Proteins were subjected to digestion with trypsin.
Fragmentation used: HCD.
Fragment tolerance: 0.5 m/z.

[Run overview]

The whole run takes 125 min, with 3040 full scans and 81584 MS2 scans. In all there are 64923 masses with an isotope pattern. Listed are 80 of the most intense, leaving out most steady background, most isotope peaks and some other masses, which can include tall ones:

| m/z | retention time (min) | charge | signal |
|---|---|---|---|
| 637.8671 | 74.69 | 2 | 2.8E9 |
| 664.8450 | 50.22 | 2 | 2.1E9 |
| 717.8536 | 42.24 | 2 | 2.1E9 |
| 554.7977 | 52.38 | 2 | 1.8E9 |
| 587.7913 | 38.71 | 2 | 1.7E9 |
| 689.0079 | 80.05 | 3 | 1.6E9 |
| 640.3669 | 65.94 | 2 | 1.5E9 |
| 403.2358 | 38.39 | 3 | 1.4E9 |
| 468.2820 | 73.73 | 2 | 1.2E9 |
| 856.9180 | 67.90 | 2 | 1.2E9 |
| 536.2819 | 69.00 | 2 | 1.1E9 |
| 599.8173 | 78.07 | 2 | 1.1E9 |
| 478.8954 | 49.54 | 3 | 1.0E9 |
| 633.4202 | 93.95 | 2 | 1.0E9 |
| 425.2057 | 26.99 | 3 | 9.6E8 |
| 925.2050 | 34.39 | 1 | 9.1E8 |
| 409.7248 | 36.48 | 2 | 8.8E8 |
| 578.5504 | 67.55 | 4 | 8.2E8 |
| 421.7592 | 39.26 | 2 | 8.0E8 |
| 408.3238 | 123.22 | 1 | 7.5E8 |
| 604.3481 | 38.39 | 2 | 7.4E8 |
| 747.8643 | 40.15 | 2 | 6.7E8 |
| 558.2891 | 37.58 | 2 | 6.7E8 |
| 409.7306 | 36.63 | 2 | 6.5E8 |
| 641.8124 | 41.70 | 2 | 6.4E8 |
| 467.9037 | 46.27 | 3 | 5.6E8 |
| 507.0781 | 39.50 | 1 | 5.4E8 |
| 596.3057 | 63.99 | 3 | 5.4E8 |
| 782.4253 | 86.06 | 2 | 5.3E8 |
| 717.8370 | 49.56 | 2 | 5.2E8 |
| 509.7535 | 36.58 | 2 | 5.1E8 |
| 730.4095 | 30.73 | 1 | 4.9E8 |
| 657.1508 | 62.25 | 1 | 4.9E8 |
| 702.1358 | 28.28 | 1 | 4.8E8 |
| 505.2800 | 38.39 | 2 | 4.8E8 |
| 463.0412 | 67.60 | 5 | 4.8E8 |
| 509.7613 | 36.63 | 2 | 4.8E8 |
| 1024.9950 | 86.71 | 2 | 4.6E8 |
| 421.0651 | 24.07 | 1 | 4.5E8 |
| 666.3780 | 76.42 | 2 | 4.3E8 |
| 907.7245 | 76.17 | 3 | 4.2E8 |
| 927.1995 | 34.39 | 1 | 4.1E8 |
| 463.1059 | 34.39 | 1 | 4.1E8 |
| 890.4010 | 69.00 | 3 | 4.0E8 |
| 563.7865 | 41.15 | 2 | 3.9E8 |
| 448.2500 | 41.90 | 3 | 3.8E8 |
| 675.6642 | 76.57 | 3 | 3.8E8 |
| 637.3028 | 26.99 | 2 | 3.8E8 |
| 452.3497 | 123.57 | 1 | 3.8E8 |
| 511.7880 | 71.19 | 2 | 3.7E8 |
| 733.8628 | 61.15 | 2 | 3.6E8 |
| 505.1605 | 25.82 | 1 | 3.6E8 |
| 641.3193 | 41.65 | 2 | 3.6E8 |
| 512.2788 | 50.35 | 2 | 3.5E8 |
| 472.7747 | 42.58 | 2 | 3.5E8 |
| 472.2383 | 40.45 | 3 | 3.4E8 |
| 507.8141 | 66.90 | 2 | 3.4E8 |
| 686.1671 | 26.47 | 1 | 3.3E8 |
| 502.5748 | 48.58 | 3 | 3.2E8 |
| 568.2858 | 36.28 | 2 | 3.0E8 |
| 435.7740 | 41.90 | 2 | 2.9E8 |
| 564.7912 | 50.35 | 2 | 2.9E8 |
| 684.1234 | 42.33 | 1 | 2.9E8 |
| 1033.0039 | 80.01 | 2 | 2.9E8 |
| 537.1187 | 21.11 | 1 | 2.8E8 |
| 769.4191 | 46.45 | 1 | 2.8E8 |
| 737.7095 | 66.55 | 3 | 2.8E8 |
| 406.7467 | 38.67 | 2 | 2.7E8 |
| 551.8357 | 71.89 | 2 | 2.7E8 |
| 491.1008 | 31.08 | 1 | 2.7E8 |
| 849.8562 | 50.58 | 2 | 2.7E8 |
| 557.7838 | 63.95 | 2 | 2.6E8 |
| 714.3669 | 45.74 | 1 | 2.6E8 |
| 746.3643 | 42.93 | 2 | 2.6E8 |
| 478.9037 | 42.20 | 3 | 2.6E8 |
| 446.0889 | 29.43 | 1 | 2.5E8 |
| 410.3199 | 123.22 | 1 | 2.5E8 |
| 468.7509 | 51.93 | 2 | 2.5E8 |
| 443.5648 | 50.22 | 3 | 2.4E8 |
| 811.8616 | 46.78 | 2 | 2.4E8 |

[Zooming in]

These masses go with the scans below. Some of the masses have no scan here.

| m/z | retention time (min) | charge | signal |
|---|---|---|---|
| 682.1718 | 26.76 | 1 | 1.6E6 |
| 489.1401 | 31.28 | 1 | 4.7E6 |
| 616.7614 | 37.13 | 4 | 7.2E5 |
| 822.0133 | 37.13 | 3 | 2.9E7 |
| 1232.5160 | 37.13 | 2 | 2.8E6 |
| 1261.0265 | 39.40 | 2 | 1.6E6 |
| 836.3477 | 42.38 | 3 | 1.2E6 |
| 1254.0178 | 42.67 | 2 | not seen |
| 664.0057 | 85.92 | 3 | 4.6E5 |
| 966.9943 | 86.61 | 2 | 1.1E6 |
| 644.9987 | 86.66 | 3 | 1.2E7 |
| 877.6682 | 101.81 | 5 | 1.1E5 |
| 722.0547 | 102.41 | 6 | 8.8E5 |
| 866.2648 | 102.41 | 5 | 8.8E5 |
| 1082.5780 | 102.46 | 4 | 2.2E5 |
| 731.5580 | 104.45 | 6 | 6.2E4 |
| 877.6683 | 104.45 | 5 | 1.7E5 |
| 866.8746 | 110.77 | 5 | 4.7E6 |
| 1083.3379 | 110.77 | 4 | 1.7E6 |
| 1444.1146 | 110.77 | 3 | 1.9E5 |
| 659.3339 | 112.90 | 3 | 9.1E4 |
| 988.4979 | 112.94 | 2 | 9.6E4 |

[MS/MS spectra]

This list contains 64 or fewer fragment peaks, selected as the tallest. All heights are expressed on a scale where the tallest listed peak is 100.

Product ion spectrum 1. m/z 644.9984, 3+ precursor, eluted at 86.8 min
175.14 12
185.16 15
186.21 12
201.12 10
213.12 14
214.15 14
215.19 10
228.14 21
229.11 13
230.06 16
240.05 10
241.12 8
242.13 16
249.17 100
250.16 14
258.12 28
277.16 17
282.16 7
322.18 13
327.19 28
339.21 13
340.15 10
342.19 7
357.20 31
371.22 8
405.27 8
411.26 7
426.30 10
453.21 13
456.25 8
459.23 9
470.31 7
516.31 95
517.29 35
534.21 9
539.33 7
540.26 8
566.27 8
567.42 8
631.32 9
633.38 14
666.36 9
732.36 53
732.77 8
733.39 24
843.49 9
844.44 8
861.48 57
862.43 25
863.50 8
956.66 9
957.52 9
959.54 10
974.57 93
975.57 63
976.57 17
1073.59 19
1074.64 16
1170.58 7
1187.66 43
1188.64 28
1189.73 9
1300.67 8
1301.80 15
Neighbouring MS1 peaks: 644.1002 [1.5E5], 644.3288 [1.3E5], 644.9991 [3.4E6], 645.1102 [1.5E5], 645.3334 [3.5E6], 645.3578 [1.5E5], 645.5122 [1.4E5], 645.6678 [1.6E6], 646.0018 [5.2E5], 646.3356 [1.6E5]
Shortlist:
- YLQEVINVLETDGHFR, probability 0.99
Annotated peaks: {"y1": 175.14, "y2": 322.18, "y3": 459.23, "y4": 516.31, "y5": 631.32, "y6": 732.36, "y7": 861.48, "y8": 974.57, "y9": 1073.59, "y10": 1187.66, "y11": 1300.67, "b2": 277.16, "b3": 405.27, "b4": 534.21, "b5": 633.38, "b8": 959.54, "y8-NH3": 957.52, "y10-NH3": 1170.58, "a2": 249.17, "b7-NH3 or y7-H2O": 843.49, "y4 13C": 517.29, "y7 13C": 862.43, "y8 13C": 975.57, "y9 13C": 1074.64, "y10 13C": 1188.64}

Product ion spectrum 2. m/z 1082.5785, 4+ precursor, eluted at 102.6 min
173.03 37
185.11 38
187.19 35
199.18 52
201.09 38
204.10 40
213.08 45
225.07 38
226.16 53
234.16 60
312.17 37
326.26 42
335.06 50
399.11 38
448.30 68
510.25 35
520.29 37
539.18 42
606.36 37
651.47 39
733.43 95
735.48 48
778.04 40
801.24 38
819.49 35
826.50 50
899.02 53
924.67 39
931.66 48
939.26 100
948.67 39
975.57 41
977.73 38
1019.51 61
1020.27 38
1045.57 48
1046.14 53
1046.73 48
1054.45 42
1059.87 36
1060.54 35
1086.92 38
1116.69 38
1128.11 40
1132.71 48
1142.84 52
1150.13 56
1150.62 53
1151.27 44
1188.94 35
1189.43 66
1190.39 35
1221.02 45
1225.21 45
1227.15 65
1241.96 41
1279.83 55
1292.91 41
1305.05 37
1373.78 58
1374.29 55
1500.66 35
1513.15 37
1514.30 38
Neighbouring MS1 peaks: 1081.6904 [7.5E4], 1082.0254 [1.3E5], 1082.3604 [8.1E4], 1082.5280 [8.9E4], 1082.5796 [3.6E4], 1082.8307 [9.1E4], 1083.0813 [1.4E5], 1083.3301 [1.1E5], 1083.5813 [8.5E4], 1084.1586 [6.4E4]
Shortlist:
- LLSHSLLVTLAC[Carbamidomethyl]HHPSDFTPAVHASLDKFLANVSTVLTSK, probability 0.90
Annotated peaks: {"y2": 234.16, "y4": 448.30, "y7": 735.48, "y9": 948.67, "y10": 1019.51, "y11": 1132.71, "y12": 1279.83, "y22^2+": 1150.62, "y33^3+": 1188.94, "b4^2+": 226.16, "b6": 651.47, "b6^2+": 326.26, "b5-H2O": 520.29, "a2": 199.18}

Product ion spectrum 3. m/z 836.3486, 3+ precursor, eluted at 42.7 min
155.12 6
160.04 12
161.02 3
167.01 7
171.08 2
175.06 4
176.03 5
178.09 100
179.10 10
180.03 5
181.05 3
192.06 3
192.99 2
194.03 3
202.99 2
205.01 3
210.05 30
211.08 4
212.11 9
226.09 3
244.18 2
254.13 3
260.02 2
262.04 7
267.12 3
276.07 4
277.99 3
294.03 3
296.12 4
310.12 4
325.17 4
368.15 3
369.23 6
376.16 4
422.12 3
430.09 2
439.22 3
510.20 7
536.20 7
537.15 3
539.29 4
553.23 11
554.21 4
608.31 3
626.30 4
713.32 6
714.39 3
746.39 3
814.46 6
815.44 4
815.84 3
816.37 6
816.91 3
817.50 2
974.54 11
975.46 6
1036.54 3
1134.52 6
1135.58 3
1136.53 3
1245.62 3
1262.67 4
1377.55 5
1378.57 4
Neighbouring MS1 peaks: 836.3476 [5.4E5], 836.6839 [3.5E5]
Shortlist:
- [Carbamyl]-HEENPINPGVDQC[Carbamidomethyl]C[Carbamidomethyl]TSSYSNR, probability 0.90
Annotated peaks: {"y4": 539.29, "y5": 626.30, "y6": 713.32, "y7": 814.46, "y9": 1134.52, "y10": 1262.67, "y11": 1377.55, "y14^2+": 815.84, "b2": 310.12, "b3": 439.22, "b4": 553.23, "b11": 1245.62, "y5-H2O": 608.31, "b6-NH3": 746.39, "b8 or y8": 974.54, "b4 13C": 554.21, "y6 13C": 714.39, "y9 13C": 1135.58, "y11 13C": 1378.57}

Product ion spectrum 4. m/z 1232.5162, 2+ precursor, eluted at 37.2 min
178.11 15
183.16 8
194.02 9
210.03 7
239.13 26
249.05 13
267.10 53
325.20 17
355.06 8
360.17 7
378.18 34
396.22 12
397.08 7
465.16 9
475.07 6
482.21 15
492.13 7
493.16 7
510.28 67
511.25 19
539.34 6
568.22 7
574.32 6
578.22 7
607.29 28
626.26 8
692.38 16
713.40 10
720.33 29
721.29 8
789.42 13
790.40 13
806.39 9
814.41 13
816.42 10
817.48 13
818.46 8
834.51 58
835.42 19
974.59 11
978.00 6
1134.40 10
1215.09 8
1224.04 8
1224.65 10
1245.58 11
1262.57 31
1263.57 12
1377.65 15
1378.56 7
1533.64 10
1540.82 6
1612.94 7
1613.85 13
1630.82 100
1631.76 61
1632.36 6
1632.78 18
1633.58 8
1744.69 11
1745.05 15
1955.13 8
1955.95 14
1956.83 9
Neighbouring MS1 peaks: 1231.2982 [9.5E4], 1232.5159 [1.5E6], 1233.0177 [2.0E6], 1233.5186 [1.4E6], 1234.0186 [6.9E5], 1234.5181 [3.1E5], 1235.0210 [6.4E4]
Compared with scan 3, this peptide measures about 43.01 Da lighter. Shared peaks include scan 3's y4, y5, y6, y7, y9, y10 and y11. Moved by the same mass: that scan's b2 to 267.10, b3 to 396.22, b4 to 510.28.
Shortlist:
- HEENPINPGVDQC[Carbamidomethyl]C[Carbamidomethyl]TSSYSNR, probability 0.99
Annotated peaks: {"y4": 539.34, "y5": 626.26, "y6": 713.40, "y7": 814.41, "y8": 974.59, "y9": 1134.40, "y10": 1262.57, "y11": 1377.65, "y13": 1533.64, "y14": 1630.82, "y15": 1745.05, "y17": 1955.13, "y17^2+": 978.00, "b2": 267.10, "b3": 396.22, "b4": 510.28, "b5": 607.29, "b6": 720.33, "b7": 834.51, "y10-NH3": 1245.58, "y14-H2O": 1612.94, "y14-NH3": 1613.85, "b2-H2O": 249.05, "b3-H2O": 378.18, "b4-H2O": 492.13, "b4-NH3": 493.16, "b7-H2O": 816.42, "b7-NH3": 817.48, "a2": 239.13, "a4": 482.21, "a6": 692.38, "a7": 806.39, "b4 13C": 511.25, "b6 13C": 721.29, "b7-NH3 13C": 818.46, "b7 13C": 835.42, "y10 13C": 1263.57, "y11 13C": 1378.56, "y14 13C": 1631.76}

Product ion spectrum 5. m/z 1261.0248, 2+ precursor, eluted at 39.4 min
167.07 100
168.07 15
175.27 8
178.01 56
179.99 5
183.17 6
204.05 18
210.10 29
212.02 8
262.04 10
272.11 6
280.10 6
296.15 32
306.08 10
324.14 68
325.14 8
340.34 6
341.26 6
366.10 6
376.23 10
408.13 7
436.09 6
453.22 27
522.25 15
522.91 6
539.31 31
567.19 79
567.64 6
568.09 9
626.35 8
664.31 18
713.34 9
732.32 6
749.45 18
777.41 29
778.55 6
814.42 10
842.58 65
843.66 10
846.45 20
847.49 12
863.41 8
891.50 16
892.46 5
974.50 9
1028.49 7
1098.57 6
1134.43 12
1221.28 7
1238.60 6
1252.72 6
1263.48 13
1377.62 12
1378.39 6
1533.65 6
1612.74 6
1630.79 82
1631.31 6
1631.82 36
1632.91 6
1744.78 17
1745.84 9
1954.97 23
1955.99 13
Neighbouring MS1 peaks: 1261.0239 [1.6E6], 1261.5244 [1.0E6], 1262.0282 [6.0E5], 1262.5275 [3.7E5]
Relative to scan 4, this peptide measures about 57.02 Da heavier. The peaks in common include that scan's y7, y8, y9, y11, y13, y14, y15 and y17. Shifted by that mass: scan 4's b2 to 324.14, b3 to 453.22, b4 to 567.19, b5 to 664.31, b6 to 777.41.
Shortlist:
- [Carbamidomethyl]-HEENPINPGVDQC[Carbamidomethyl]C[Carbamidomethyl]TSSYSNR, probability 0.60
- H[Carbamidomethyl]EENPINPGVDQC[Carbamidomethyl]C[Carbamidomethyl]TSSYSNR, probability 0.10
Annotated peaks for the first candidate: {"y1": 175.27, "y3": 376.23, "y4": 539.31, "y5": 626.35, "y6": 713.34, "y7": 814.42, "y8": 974.50, "y9": 1134.43, "y11": 1377.62, "y13": 1533.65, "y14": 1630.79, "y15": 1744.78, "y17": 1954.97, "b2": 324.14, "b3": 453.22, "b4": 567.19, "b5": 664.31, "b6": 777.41, "b7": 891.50, "y2-NH3": 272.11, "y4-NH3": 522.25, "y14-H2O": 1612.74, "b2-H2O": 306.08, "b9-NH3": 1028.49, "a1": 167.07, "a2": 296.15, "a6": 749.45, "a7": 863.41, "b6 13C": 778.55, "b7 13C": 892.46, "y15 13C": 1745.84, "y17 13C": 1955.99}

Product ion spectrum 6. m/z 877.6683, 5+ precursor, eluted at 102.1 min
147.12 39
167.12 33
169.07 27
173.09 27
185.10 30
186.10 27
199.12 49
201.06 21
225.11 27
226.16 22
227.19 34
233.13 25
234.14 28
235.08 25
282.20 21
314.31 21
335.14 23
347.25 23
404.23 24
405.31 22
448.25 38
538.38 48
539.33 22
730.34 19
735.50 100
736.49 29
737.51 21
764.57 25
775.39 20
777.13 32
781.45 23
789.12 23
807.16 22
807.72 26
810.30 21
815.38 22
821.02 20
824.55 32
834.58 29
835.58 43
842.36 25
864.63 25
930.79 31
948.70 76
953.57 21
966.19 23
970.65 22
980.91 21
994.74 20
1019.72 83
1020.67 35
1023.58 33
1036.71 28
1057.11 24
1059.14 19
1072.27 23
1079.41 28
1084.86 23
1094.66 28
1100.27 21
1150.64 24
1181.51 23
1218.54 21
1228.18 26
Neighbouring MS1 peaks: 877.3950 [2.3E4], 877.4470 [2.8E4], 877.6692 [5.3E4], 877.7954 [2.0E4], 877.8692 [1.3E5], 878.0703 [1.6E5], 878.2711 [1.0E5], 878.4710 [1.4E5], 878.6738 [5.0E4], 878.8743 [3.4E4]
Shortlist:
- LLSHSLLVTLAC[Carbamidomethyl]HHPSDFTPAVH[Carbamidomethyl]ASLDKFLANVSTVLTSK, probability 0.25
- LLSHSLLVTLAC[Carbamidomethyl]H[Carbamidomethyl]HPSDFTPAVHASLDKFLANVSTVLTSK, probability 0.15
- LLSHSLLVTLAC[Carbamidomethyl]HH[Carbamidomethyl]PSDFTPAVHASLDKFLANVSTVLTSK, probability 0.15
- LLSHSLLVTLAC[Carbamidomethyl]HHPSDFTPAVHASLD[Carbamidomethyl]KFLANVSTVLTSK, probability 0.05
Annotated peaks for the first candidate: {"y1": 147.12, "y2": 234.14, "y3": 335.14, "y4": 448.25, "y7": 735.50, "y8": 834.58, "y9": 948.70, "y10": 1019.72, "y18^2+": 994.74, "y27^3+": 980.91, "b2": 227.19, "b3": 314.31, "b5": 538.38, "b7": 764.57, "b23^3+": 864.63, "a2": 199.12, "y23^3+ or a8": 835.58, "b5 13C": 539.33, "y7 13C": 736.49, "y10 13C": 1020.67}

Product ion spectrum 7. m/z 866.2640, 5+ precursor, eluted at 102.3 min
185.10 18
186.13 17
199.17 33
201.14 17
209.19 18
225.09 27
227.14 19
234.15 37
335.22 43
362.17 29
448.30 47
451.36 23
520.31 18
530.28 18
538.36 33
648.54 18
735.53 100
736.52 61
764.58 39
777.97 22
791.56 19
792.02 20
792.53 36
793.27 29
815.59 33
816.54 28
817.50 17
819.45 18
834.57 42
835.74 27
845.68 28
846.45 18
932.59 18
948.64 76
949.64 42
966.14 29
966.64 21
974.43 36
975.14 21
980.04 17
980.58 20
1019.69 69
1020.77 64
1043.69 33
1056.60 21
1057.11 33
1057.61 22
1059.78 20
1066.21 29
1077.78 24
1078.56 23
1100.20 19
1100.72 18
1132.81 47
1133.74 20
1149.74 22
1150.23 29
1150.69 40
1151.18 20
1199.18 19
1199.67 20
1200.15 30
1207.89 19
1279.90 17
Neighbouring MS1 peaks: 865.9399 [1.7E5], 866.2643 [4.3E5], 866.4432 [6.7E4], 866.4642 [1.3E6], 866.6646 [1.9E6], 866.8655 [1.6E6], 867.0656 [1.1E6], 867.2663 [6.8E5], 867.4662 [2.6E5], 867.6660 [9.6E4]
The same neutral mass as scan 2, at another charge and at about the same time. Shared peaks include that scan's y2, y4, y7, y9, y10, y11 and y12.
Shortlist:
- LLSHSLLVTLAC[Carbamidomethyl]HHPSDFTPAVHASLDKFLANVSTVLTSK, probability 0.99
Annotated peaks: {"y2": 234.15, "y3": 335.22, "y4": 448.30, "y6": 648.54, "y7": 735.53, "y8": 834.57, "y9": 948.64, "y10": 1019.69, "y11": 1132.81, "y12": 1279.90, "y18^2+": 966.14, "b2": 227.14, "b4": 451.36, "b5": 538.36, "b7": 764.58, "b10": 1077.78, "b14^2+": 792.02, "b21^2+": 1149.74, "b22^2+": 1199.18, "b27^3+": 974.43, "b2-H2O": 209.19, "b5-H2O": 520.31, "b10-H2O": 1059.78, "a2": 199.17, "b8-H2O or b23^3+": 845.68, "y7 13C": 736.52, "y8 13C": 835.74, "y9 13C": 949.64, "y11 13C": 1133.74}

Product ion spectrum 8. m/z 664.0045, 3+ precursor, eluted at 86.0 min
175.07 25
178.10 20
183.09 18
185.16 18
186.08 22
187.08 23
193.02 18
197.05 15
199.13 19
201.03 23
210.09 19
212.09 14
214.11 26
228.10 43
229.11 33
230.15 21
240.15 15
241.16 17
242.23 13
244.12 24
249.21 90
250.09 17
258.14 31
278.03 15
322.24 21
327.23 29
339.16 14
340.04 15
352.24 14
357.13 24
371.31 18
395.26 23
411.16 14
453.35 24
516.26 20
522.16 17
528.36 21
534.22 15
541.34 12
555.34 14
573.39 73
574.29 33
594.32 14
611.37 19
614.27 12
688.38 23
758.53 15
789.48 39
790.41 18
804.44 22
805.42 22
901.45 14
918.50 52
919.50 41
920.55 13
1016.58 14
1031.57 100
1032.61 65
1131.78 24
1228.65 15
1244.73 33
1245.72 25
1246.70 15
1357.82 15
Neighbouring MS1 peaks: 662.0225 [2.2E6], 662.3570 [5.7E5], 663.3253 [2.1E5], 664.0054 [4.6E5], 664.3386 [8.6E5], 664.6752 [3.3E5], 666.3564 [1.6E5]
Compared with scan 1, the neutral mass is about 57.02 Da heavier. Shared peaks include scan 1's b4, y1 and y2. Moved by the same mass: that scan's y4 to 573.39, y5 to 688.38, y6 to 789.48, y7 to 918.50, y8 to 1031.57.
Shortlist:
- YLQEVINVLETDGH[Carbamidomethyl]FR, probability 0.70
Annotated peaks: {"y1": 175.07, "y2": 322.24, "y4": 573.39, "y5": 688.38, "y6": 789.48, "y6^2+": 395.26, "y7": 918.50, "y8": 1031.57, "y10": 1244.73, "y11": 1357.82, "y11^3+": 453.35, "b4": 534.22, "y4-H2O": 555.34, "y7-NH3": 901.45, "a2": 249.21, "y3 or y8^2+": 516.26, "y4 13C": 574.29, "y6 13C": 790.41, "y8 13C": 1032.61, "y10 13C": 1245.72}

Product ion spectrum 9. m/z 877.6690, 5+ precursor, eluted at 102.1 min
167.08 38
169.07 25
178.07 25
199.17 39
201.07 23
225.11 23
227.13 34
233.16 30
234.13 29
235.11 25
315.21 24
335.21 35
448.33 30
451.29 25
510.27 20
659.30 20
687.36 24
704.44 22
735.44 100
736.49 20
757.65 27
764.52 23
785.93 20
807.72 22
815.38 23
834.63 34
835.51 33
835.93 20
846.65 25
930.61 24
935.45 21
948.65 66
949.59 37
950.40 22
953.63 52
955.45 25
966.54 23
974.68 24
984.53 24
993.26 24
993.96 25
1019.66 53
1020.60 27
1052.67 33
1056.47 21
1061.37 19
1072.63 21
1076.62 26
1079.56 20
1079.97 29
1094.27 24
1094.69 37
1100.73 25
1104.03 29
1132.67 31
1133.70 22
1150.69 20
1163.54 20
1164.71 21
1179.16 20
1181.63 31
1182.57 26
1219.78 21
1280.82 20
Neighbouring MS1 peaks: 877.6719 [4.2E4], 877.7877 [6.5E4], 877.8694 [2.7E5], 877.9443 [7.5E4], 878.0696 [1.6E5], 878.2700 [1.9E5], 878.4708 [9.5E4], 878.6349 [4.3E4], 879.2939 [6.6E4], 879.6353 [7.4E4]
Shortlist: no peptide assigned

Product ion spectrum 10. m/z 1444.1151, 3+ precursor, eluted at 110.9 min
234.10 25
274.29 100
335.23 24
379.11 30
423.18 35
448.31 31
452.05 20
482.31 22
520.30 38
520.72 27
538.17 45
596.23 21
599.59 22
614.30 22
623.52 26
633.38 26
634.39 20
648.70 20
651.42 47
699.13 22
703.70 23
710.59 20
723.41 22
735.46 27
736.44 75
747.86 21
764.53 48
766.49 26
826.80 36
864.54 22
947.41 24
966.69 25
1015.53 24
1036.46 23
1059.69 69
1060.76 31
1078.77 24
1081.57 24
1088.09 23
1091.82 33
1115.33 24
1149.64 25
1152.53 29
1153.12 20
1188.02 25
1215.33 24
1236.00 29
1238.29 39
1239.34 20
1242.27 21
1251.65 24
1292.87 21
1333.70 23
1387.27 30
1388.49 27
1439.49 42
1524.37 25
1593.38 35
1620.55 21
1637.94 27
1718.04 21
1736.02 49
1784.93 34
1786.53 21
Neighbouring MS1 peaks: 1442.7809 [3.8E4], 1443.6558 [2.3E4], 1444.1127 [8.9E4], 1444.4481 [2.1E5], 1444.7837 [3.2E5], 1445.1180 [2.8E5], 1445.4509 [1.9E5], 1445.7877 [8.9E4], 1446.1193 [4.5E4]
Shortlist:
- LLSHSLLVTLAC[Carbamidomethyl]HLPNDFTPAVHASLDKFLANVSTVLTSK, probability 0.90
Annotated peaks: {"y2": 234.10, "y3": 335.23, "y4": 448.31, "y5^2+": 274.29, "y7": 735.46, "y19^2+": 1015.53, "b6": 651.42, "b7": 764.53, "b13^2+": 723.41, "b5-H2O": 520.30, "b6-H2O": 633.38, "b10-H2O": 1059.69, "b15-H2O": 1637.94, "b10-H2O 13C": 1060.76}

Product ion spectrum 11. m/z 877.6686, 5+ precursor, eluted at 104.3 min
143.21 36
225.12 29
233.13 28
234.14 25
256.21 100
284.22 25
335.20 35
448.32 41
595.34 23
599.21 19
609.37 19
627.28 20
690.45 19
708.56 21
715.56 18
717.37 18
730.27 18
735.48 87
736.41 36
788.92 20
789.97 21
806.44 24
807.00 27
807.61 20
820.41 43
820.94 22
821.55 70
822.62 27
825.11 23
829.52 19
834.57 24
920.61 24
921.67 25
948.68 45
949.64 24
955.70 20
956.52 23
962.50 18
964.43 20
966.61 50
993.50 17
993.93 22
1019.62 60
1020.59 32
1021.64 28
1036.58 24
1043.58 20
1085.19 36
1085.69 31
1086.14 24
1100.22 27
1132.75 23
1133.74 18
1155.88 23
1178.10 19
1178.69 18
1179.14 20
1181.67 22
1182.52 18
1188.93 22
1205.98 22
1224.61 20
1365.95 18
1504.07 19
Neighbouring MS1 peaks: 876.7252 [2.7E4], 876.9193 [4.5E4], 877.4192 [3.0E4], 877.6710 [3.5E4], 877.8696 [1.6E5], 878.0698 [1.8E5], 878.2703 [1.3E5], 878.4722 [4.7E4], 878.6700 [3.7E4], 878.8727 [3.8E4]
Shortlist:
- [Carbamidomethyl]-LLSHSLLVTLAC[Carbamidomethyl]HHPSDFTPAVHASLDKFLANVSTVLTSK, probability 0.30
- LLSH[Carbamidomethyl]SLLVTLAC[Carbamidomethyl]HHPSDFTPAVHASLDKFLANVSTVLTSK, probability 0.30
Annotated peaks for the first candidate: {"y3": 335.20, "y4": 448.32, "y7": 735.48, "y8": 834.57, "y9": 948.68, "y10": 1019.62, "y11": 1132.75, "y32^3+": 1155.88, "y33^3+": 1188.93, "b2": 284.22, "b5": 595.34, "b6": 708.56, "b7": 821.55, "b8": 920.61, "b14^2+": 820.41, "b18^2+": 1043.58, "b21^2+": 1178.10, "b27^3+": 993.50, "b29^3+": 1085.19, "y7-H2O": 717.37, "b6-H2O": 690.45, "a1": 143.21, "a2": 256.21, "y7 13C": 736.41, "b7 13C": 822.62, "y9 13C": 949.64, "y10 13C": 1020.59, "y11 13C": 1133.74}

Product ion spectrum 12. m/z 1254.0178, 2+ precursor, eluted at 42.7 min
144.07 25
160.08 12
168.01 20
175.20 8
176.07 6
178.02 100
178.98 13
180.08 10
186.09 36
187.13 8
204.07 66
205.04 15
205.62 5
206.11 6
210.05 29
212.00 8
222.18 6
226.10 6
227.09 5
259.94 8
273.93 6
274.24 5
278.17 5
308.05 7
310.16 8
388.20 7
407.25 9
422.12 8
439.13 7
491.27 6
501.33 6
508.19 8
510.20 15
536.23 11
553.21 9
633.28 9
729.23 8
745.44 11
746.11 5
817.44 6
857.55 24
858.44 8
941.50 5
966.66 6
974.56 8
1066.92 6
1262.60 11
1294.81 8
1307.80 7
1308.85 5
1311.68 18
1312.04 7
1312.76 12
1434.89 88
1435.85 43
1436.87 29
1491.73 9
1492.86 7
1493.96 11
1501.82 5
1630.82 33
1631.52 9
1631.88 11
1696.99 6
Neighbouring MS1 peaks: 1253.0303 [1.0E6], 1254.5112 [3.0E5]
Shortlist:
- [Carbamyl]-HEENPINPGVDQC[Carbamidomethyl]C[Carbamidomethyl]TSSYSNR, probability 0.35
Annotated peaks: {"y1": 175.20, "y10": 1262.60, "y14": 1630.82, "b2": 310.16, "b3": 439.13, "b4": 553.21, "b16^2+": 941.50, "b4-NH3": 536.23, "b5-NH3": 633.28, "b6-H2O": 745.44}

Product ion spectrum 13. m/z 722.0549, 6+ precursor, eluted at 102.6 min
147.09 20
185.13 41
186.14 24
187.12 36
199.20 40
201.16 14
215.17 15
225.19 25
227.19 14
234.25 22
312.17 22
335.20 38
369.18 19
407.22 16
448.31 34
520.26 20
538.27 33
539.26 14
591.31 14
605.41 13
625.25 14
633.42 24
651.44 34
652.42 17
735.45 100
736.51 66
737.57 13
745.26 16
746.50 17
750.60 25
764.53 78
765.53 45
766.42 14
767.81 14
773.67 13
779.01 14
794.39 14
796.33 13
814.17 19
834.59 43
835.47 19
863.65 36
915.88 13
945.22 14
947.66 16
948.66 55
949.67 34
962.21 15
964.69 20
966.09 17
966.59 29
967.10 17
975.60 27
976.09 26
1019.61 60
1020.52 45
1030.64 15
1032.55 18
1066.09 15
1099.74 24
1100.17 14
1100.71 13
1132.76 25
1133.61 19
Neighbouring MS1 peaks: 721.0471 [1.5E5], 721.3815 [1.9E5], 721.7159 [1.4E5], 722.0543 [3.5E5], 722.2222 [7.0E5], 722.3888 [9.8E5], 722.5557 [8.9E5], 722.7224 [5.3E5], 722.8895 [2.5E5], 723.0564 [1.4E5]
The same neutral mass as scan 2, at another charge and at about the same time. Recurring here: that scan's b6, y2, y4, y7, y9, y10 and y11.
Shortlist:
- LLSHSLLVTLAC[Carbamidomethyl]HHPSDFTPAVHASLDKFLANVSTVLTSK, probability 0.99
Annotated peaks: {"y1": 147.09, "y2": 234.25, "y3": 335.20, "y4": 448.31, "y7": 735.45, "y8": 834.59, "y9": 948.66, "y10": 1019.61, "y11": 1132.76, "y18^2+": 966.09, "y21^2+": 1099.74, "b2": 227.19, "b5": 538.27, "b6": 651.44, "b7": 764.53, "b8": 863.65, "b9": 964.69, "b5-H2O": 520.26, "b6-H2O": 633.42, "b7-H2O": 746.50, "a2": 199.20, "b5 13C": 539.26, "b6 13C": 652.42, "b7 13C": 765.53, "y8 13C": 835.47, "y9 13C": 949.67, "y10 13C": 1020.52, "y11 13C": 1133.61}

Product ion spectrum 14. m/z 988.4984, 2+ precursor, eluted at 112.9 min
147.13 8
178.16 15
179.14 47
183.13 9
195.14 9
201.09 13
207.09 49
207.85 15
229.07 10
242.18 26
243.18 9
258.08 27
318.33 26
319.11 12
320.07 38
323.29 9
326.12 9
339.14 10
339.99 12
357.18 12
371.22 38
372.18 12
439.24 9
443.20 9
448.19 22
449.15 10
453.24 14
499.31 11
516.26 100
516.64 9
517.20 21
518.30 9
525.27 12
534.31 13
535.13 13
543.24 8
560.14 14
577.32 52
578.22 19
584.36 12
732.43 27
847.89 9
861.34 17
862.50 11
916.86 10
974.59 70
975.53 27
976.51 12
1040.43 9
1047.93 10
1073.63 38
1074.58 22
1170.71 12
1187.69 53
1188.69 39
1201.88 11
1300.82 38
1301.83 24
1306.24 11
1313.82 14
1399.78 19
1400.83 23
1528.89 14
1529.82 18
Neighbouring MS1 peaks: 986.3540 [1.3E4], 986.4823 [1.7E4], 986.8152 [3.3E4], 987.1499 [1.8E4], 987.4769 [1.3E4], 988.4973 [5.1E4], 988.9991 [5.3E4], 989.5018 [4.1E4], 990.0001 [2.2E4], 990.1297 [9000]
Compared with scan 1, the neutral mass is about 43.01 Da heavier. Shared peaks include scan 1's y4, y6, y7, y8, y9, y10 and y11. Shifted by that mass: scan 1's b2 to 320.07, b3 to 448.19, b4 to 577.32.
Shortlist:
- [Carbamyl]-YLQEVINVLETDGHFR, probability 0.85
Annotated peaks: {"y4": 516.26, "y6": 732.43, "y7": 861.34, "y8": 974.59, "y9": 1073.63, "y10": 1187.69, "y11": 1300.82, "y12": 1399.78, "y13": 1528.89, "b1": 207.09, "b2": 320.07, "b3": 448.19, "b4": 577.32, "y4-NH3": 499.31, "b4-NH3": 560.14, "a1": 179.14, "b4 13C": 578.22, "y7 13C": 862.50, "y8 13C": 975.53, "y9 13C": 1074.58, "y10 13C": 1188.69, "y11 13C": 1301.83}

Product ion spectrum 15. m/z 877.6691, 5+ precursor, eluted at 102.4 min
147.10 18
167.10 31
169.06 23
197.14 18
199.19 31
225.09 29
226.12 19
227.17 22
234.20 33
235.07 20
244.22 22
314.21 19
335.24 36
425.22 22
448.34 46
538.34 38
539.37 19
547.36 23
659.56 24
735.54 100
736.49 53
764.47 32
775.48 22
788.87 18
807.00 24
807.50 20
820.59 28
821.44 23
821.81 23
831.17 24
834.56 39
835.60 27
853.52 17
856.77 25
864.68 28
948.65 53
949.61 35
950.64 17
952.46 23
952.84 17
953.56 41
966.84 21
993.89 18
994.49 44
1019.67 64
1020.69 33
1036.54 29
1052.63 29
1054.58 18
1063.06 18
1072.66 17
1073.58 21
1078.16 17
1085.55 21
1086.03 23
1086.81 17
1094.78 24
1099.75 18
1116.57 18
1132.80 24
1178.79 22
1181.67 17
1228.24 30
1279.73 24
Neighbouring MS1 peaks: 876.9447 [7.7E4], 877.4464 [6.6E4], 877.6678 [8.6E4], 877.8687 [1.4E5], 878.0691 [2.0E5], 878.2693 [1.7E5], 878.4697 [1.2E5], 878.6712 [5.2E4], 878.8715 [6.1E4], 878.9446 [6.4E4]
Shortlist:
- LLSHSLLVTLAC[Carbamidomethyl]HHPSDFTPAVH[Carbamidomethyl]ASLDKFLANVSTVLTSK, probability 0.20
- LLSHSLLVTLAC[Carbamidomethyl]H[Carbamidomethyl]HPSDFTPAVHASLDKFLANVSTVLTSK, probability 0.20
- LLSHSLLVTLAC[Carbamidomethyl]HH[Carbamidomethyl]PSDFTPAVHASLDKFLANVSTVLTSK, probability 0.15
- LLSHSLLVTLAC[Carbamidomethyl]HHPSDFTPAVHASLD[Carbamidomethyl]KFLANVSTVLTSK, probability 0.05
Annotated peaks for the first candidate: {"y1": 147.10, "y2": 234.20, "y3": 335.24, "y4": 448.34, "y5": 547.36, "y7": 735.54, "y8": 834.56, "y9": 948.65, "y10": 1019.67, "y11": 1132.80, "y12": 1279.73, "y22^2+": 1178.79, "b2": 227.17, "b3": 314.21, "b5": 538.34, "b7": 764.47, "b23^3+": 864.68, "a2": 199.19, "y7 13C": 736.49, "y9 13C": 949.61, "y10 13C": 1020.69}

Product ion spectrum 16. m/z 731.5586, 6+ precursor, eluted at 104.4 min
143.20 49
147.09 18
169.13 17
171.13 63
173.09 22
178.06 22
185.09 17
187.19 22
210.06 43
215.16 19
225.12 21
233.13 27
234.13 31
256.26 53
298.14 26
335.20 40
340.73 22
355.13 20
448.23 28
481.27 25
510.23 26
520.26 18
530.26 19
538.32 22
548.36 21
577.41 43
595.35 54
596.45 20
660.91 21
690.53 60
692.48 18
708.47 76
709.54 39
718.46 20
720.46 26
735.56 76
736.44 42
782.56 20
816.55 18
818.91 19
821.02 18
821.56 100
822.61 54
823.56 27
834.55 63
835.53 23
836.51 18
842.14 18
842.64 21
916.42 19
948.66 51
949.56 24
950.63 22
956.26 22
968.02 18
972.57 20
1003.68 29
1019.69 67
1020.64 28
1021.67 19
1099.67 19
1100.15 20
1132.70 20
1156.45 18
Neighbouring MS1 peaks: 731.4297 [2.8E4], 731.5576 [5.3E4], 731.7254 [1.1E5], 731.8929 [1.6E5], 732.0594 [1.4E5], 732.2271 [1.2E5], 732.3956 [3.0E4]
Shortlist:
- [Carbamidomethyl]-LLSHSLLVTLAC[Carbamidomethyl]HHPSDFTPAVHASLDKFLANVSTVLTSK, probability 0.40
Annotated peaks: {"y1": 147.09, "y2": 234.13, "y3": 335.20, "y4": 448.23, "y7": 735.56, "y8": 834.55, "y9": 948.66, "y10": 1019.69, "y11": 1132.70, "y21^2+": 1099.67, "b1": 171.13, "b5": 595.35, "b5^2+": 298.14, "b6": 708.47, "b7": 821.56, "y7-NH3": 718.46, "b5-H2O": 577.41, "b9-H2O": 1003.68, "a1": 143.20, "a2": 256.26, "y8-H2O or y23^3+": 816.55, "b5 13C": 596.45, "b6 13C": 709.54, "y7 13C": 736.44, "b7 13C": 822.61, "y8 13C": 835.53, "y9 13C": 949.56, "y10 13C": 1020.64}

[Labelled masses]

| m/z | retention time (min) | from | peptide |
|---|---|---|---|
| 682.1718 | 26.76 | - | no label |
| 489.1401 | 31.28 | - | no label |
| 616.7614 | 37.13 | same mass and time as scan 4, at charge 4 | HEENPINPGVDQC[Carbamidomethyl]C[Carbamidomethyl]TSSYSNR |
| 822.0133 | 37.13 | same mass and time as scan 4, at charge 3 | HEENPINPGVDQC[Carbamidomethyl]C[Carbamidomethyl]TSSYSNR |
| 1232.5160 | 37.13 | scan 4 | HEENPINPGVDQC[Carbamidomethyl]C[Carbamidomethyl]TSSYSNR |
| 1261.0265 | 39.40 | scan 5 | [Carbamidomethyl]-HEENPINPGVDQC[Carbamidomethyl]C[Carbamidomethyl]TSSYSNR (uncertain) |
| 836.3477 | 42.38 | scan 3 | [Carbamyl]-HEENPINPGVDQC[Carbamidomethyl]C[Carbamidomethyl]TSSYSNR |
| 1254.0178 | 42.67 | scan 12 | [Carbamyl]-HEENPINPGVDQC[Carbamidomethyl]C[Carbamidomethyl]TSSYSNR (only a guess) |
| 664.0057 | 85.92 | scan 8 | YLQEVINVLETDGH[Carbamidomethyl]FR (uncertain) |
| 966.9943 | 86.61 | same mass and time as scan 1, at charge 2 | YLQEVINVLETDGHFR |
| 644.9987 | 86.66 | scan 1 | YLQEVINVLETDGHFR |
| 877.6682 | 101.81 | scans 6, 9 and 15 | LLSHSLLVTLAC[Carbamidomethyl]HHPSDFTPAVH[Carbamidomethyl]ASLDKFLANVSTVLTSK (only a guess) |
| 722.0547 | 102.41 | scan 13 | LLSHSLLVTLAC[Carbamidomethyl]HHPSDFTPAVHASLDKFLANVSTVLTSK |
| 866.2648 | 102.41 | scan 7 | LLSHSLLVTLAC[Carbamidomethyl]HHPSDFTPAVHASLDKFLANVSTVLTSK |
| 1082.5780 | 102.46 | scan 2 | LLSHSLLVTLAC[Carbamidomethyl]HHPSDFTPAVHASLDKFLANVSTVLTSK |
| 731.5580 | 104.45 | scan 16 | [Carbamidomethyl]-LLSHSLLVTLAC[Carbamidomethyl]HHPSDFTPAVHASLDKFLANVSTVLTSK (only a guess) |
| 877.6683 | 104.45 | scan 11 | [Carbamidomethyl]-LLSHSLLVTLAC[Carbamidomethyl]HHPSDFTPAVHASLDKFLANVSTVLTSK (only a guess) |
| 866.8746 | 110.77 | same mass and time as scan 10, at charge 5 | LLSHSLLVTLAC[Carbamidomethyl]HLPNDFTPAVHASLDKFLANVSTVLTSK |
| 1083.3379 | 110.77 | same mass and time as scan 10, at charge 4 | LLSHSLLVTLAC[Carbamidomethyl]HLPNDFTPAVHASLDKFLANVSTVLTSK |
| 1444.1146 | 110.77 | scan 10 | LLSHSLLVTLAC[Carbamidomethyl]HLPNDFTPAVHASLDKFLANVSTVLTSK |
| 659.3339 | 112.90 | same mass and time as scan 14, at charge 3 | [Carbamyl]-YLQEVINVLETDGHFR |
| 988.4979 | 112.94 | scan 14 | [Carbamyl]-YLQEVINVLETDGHFR |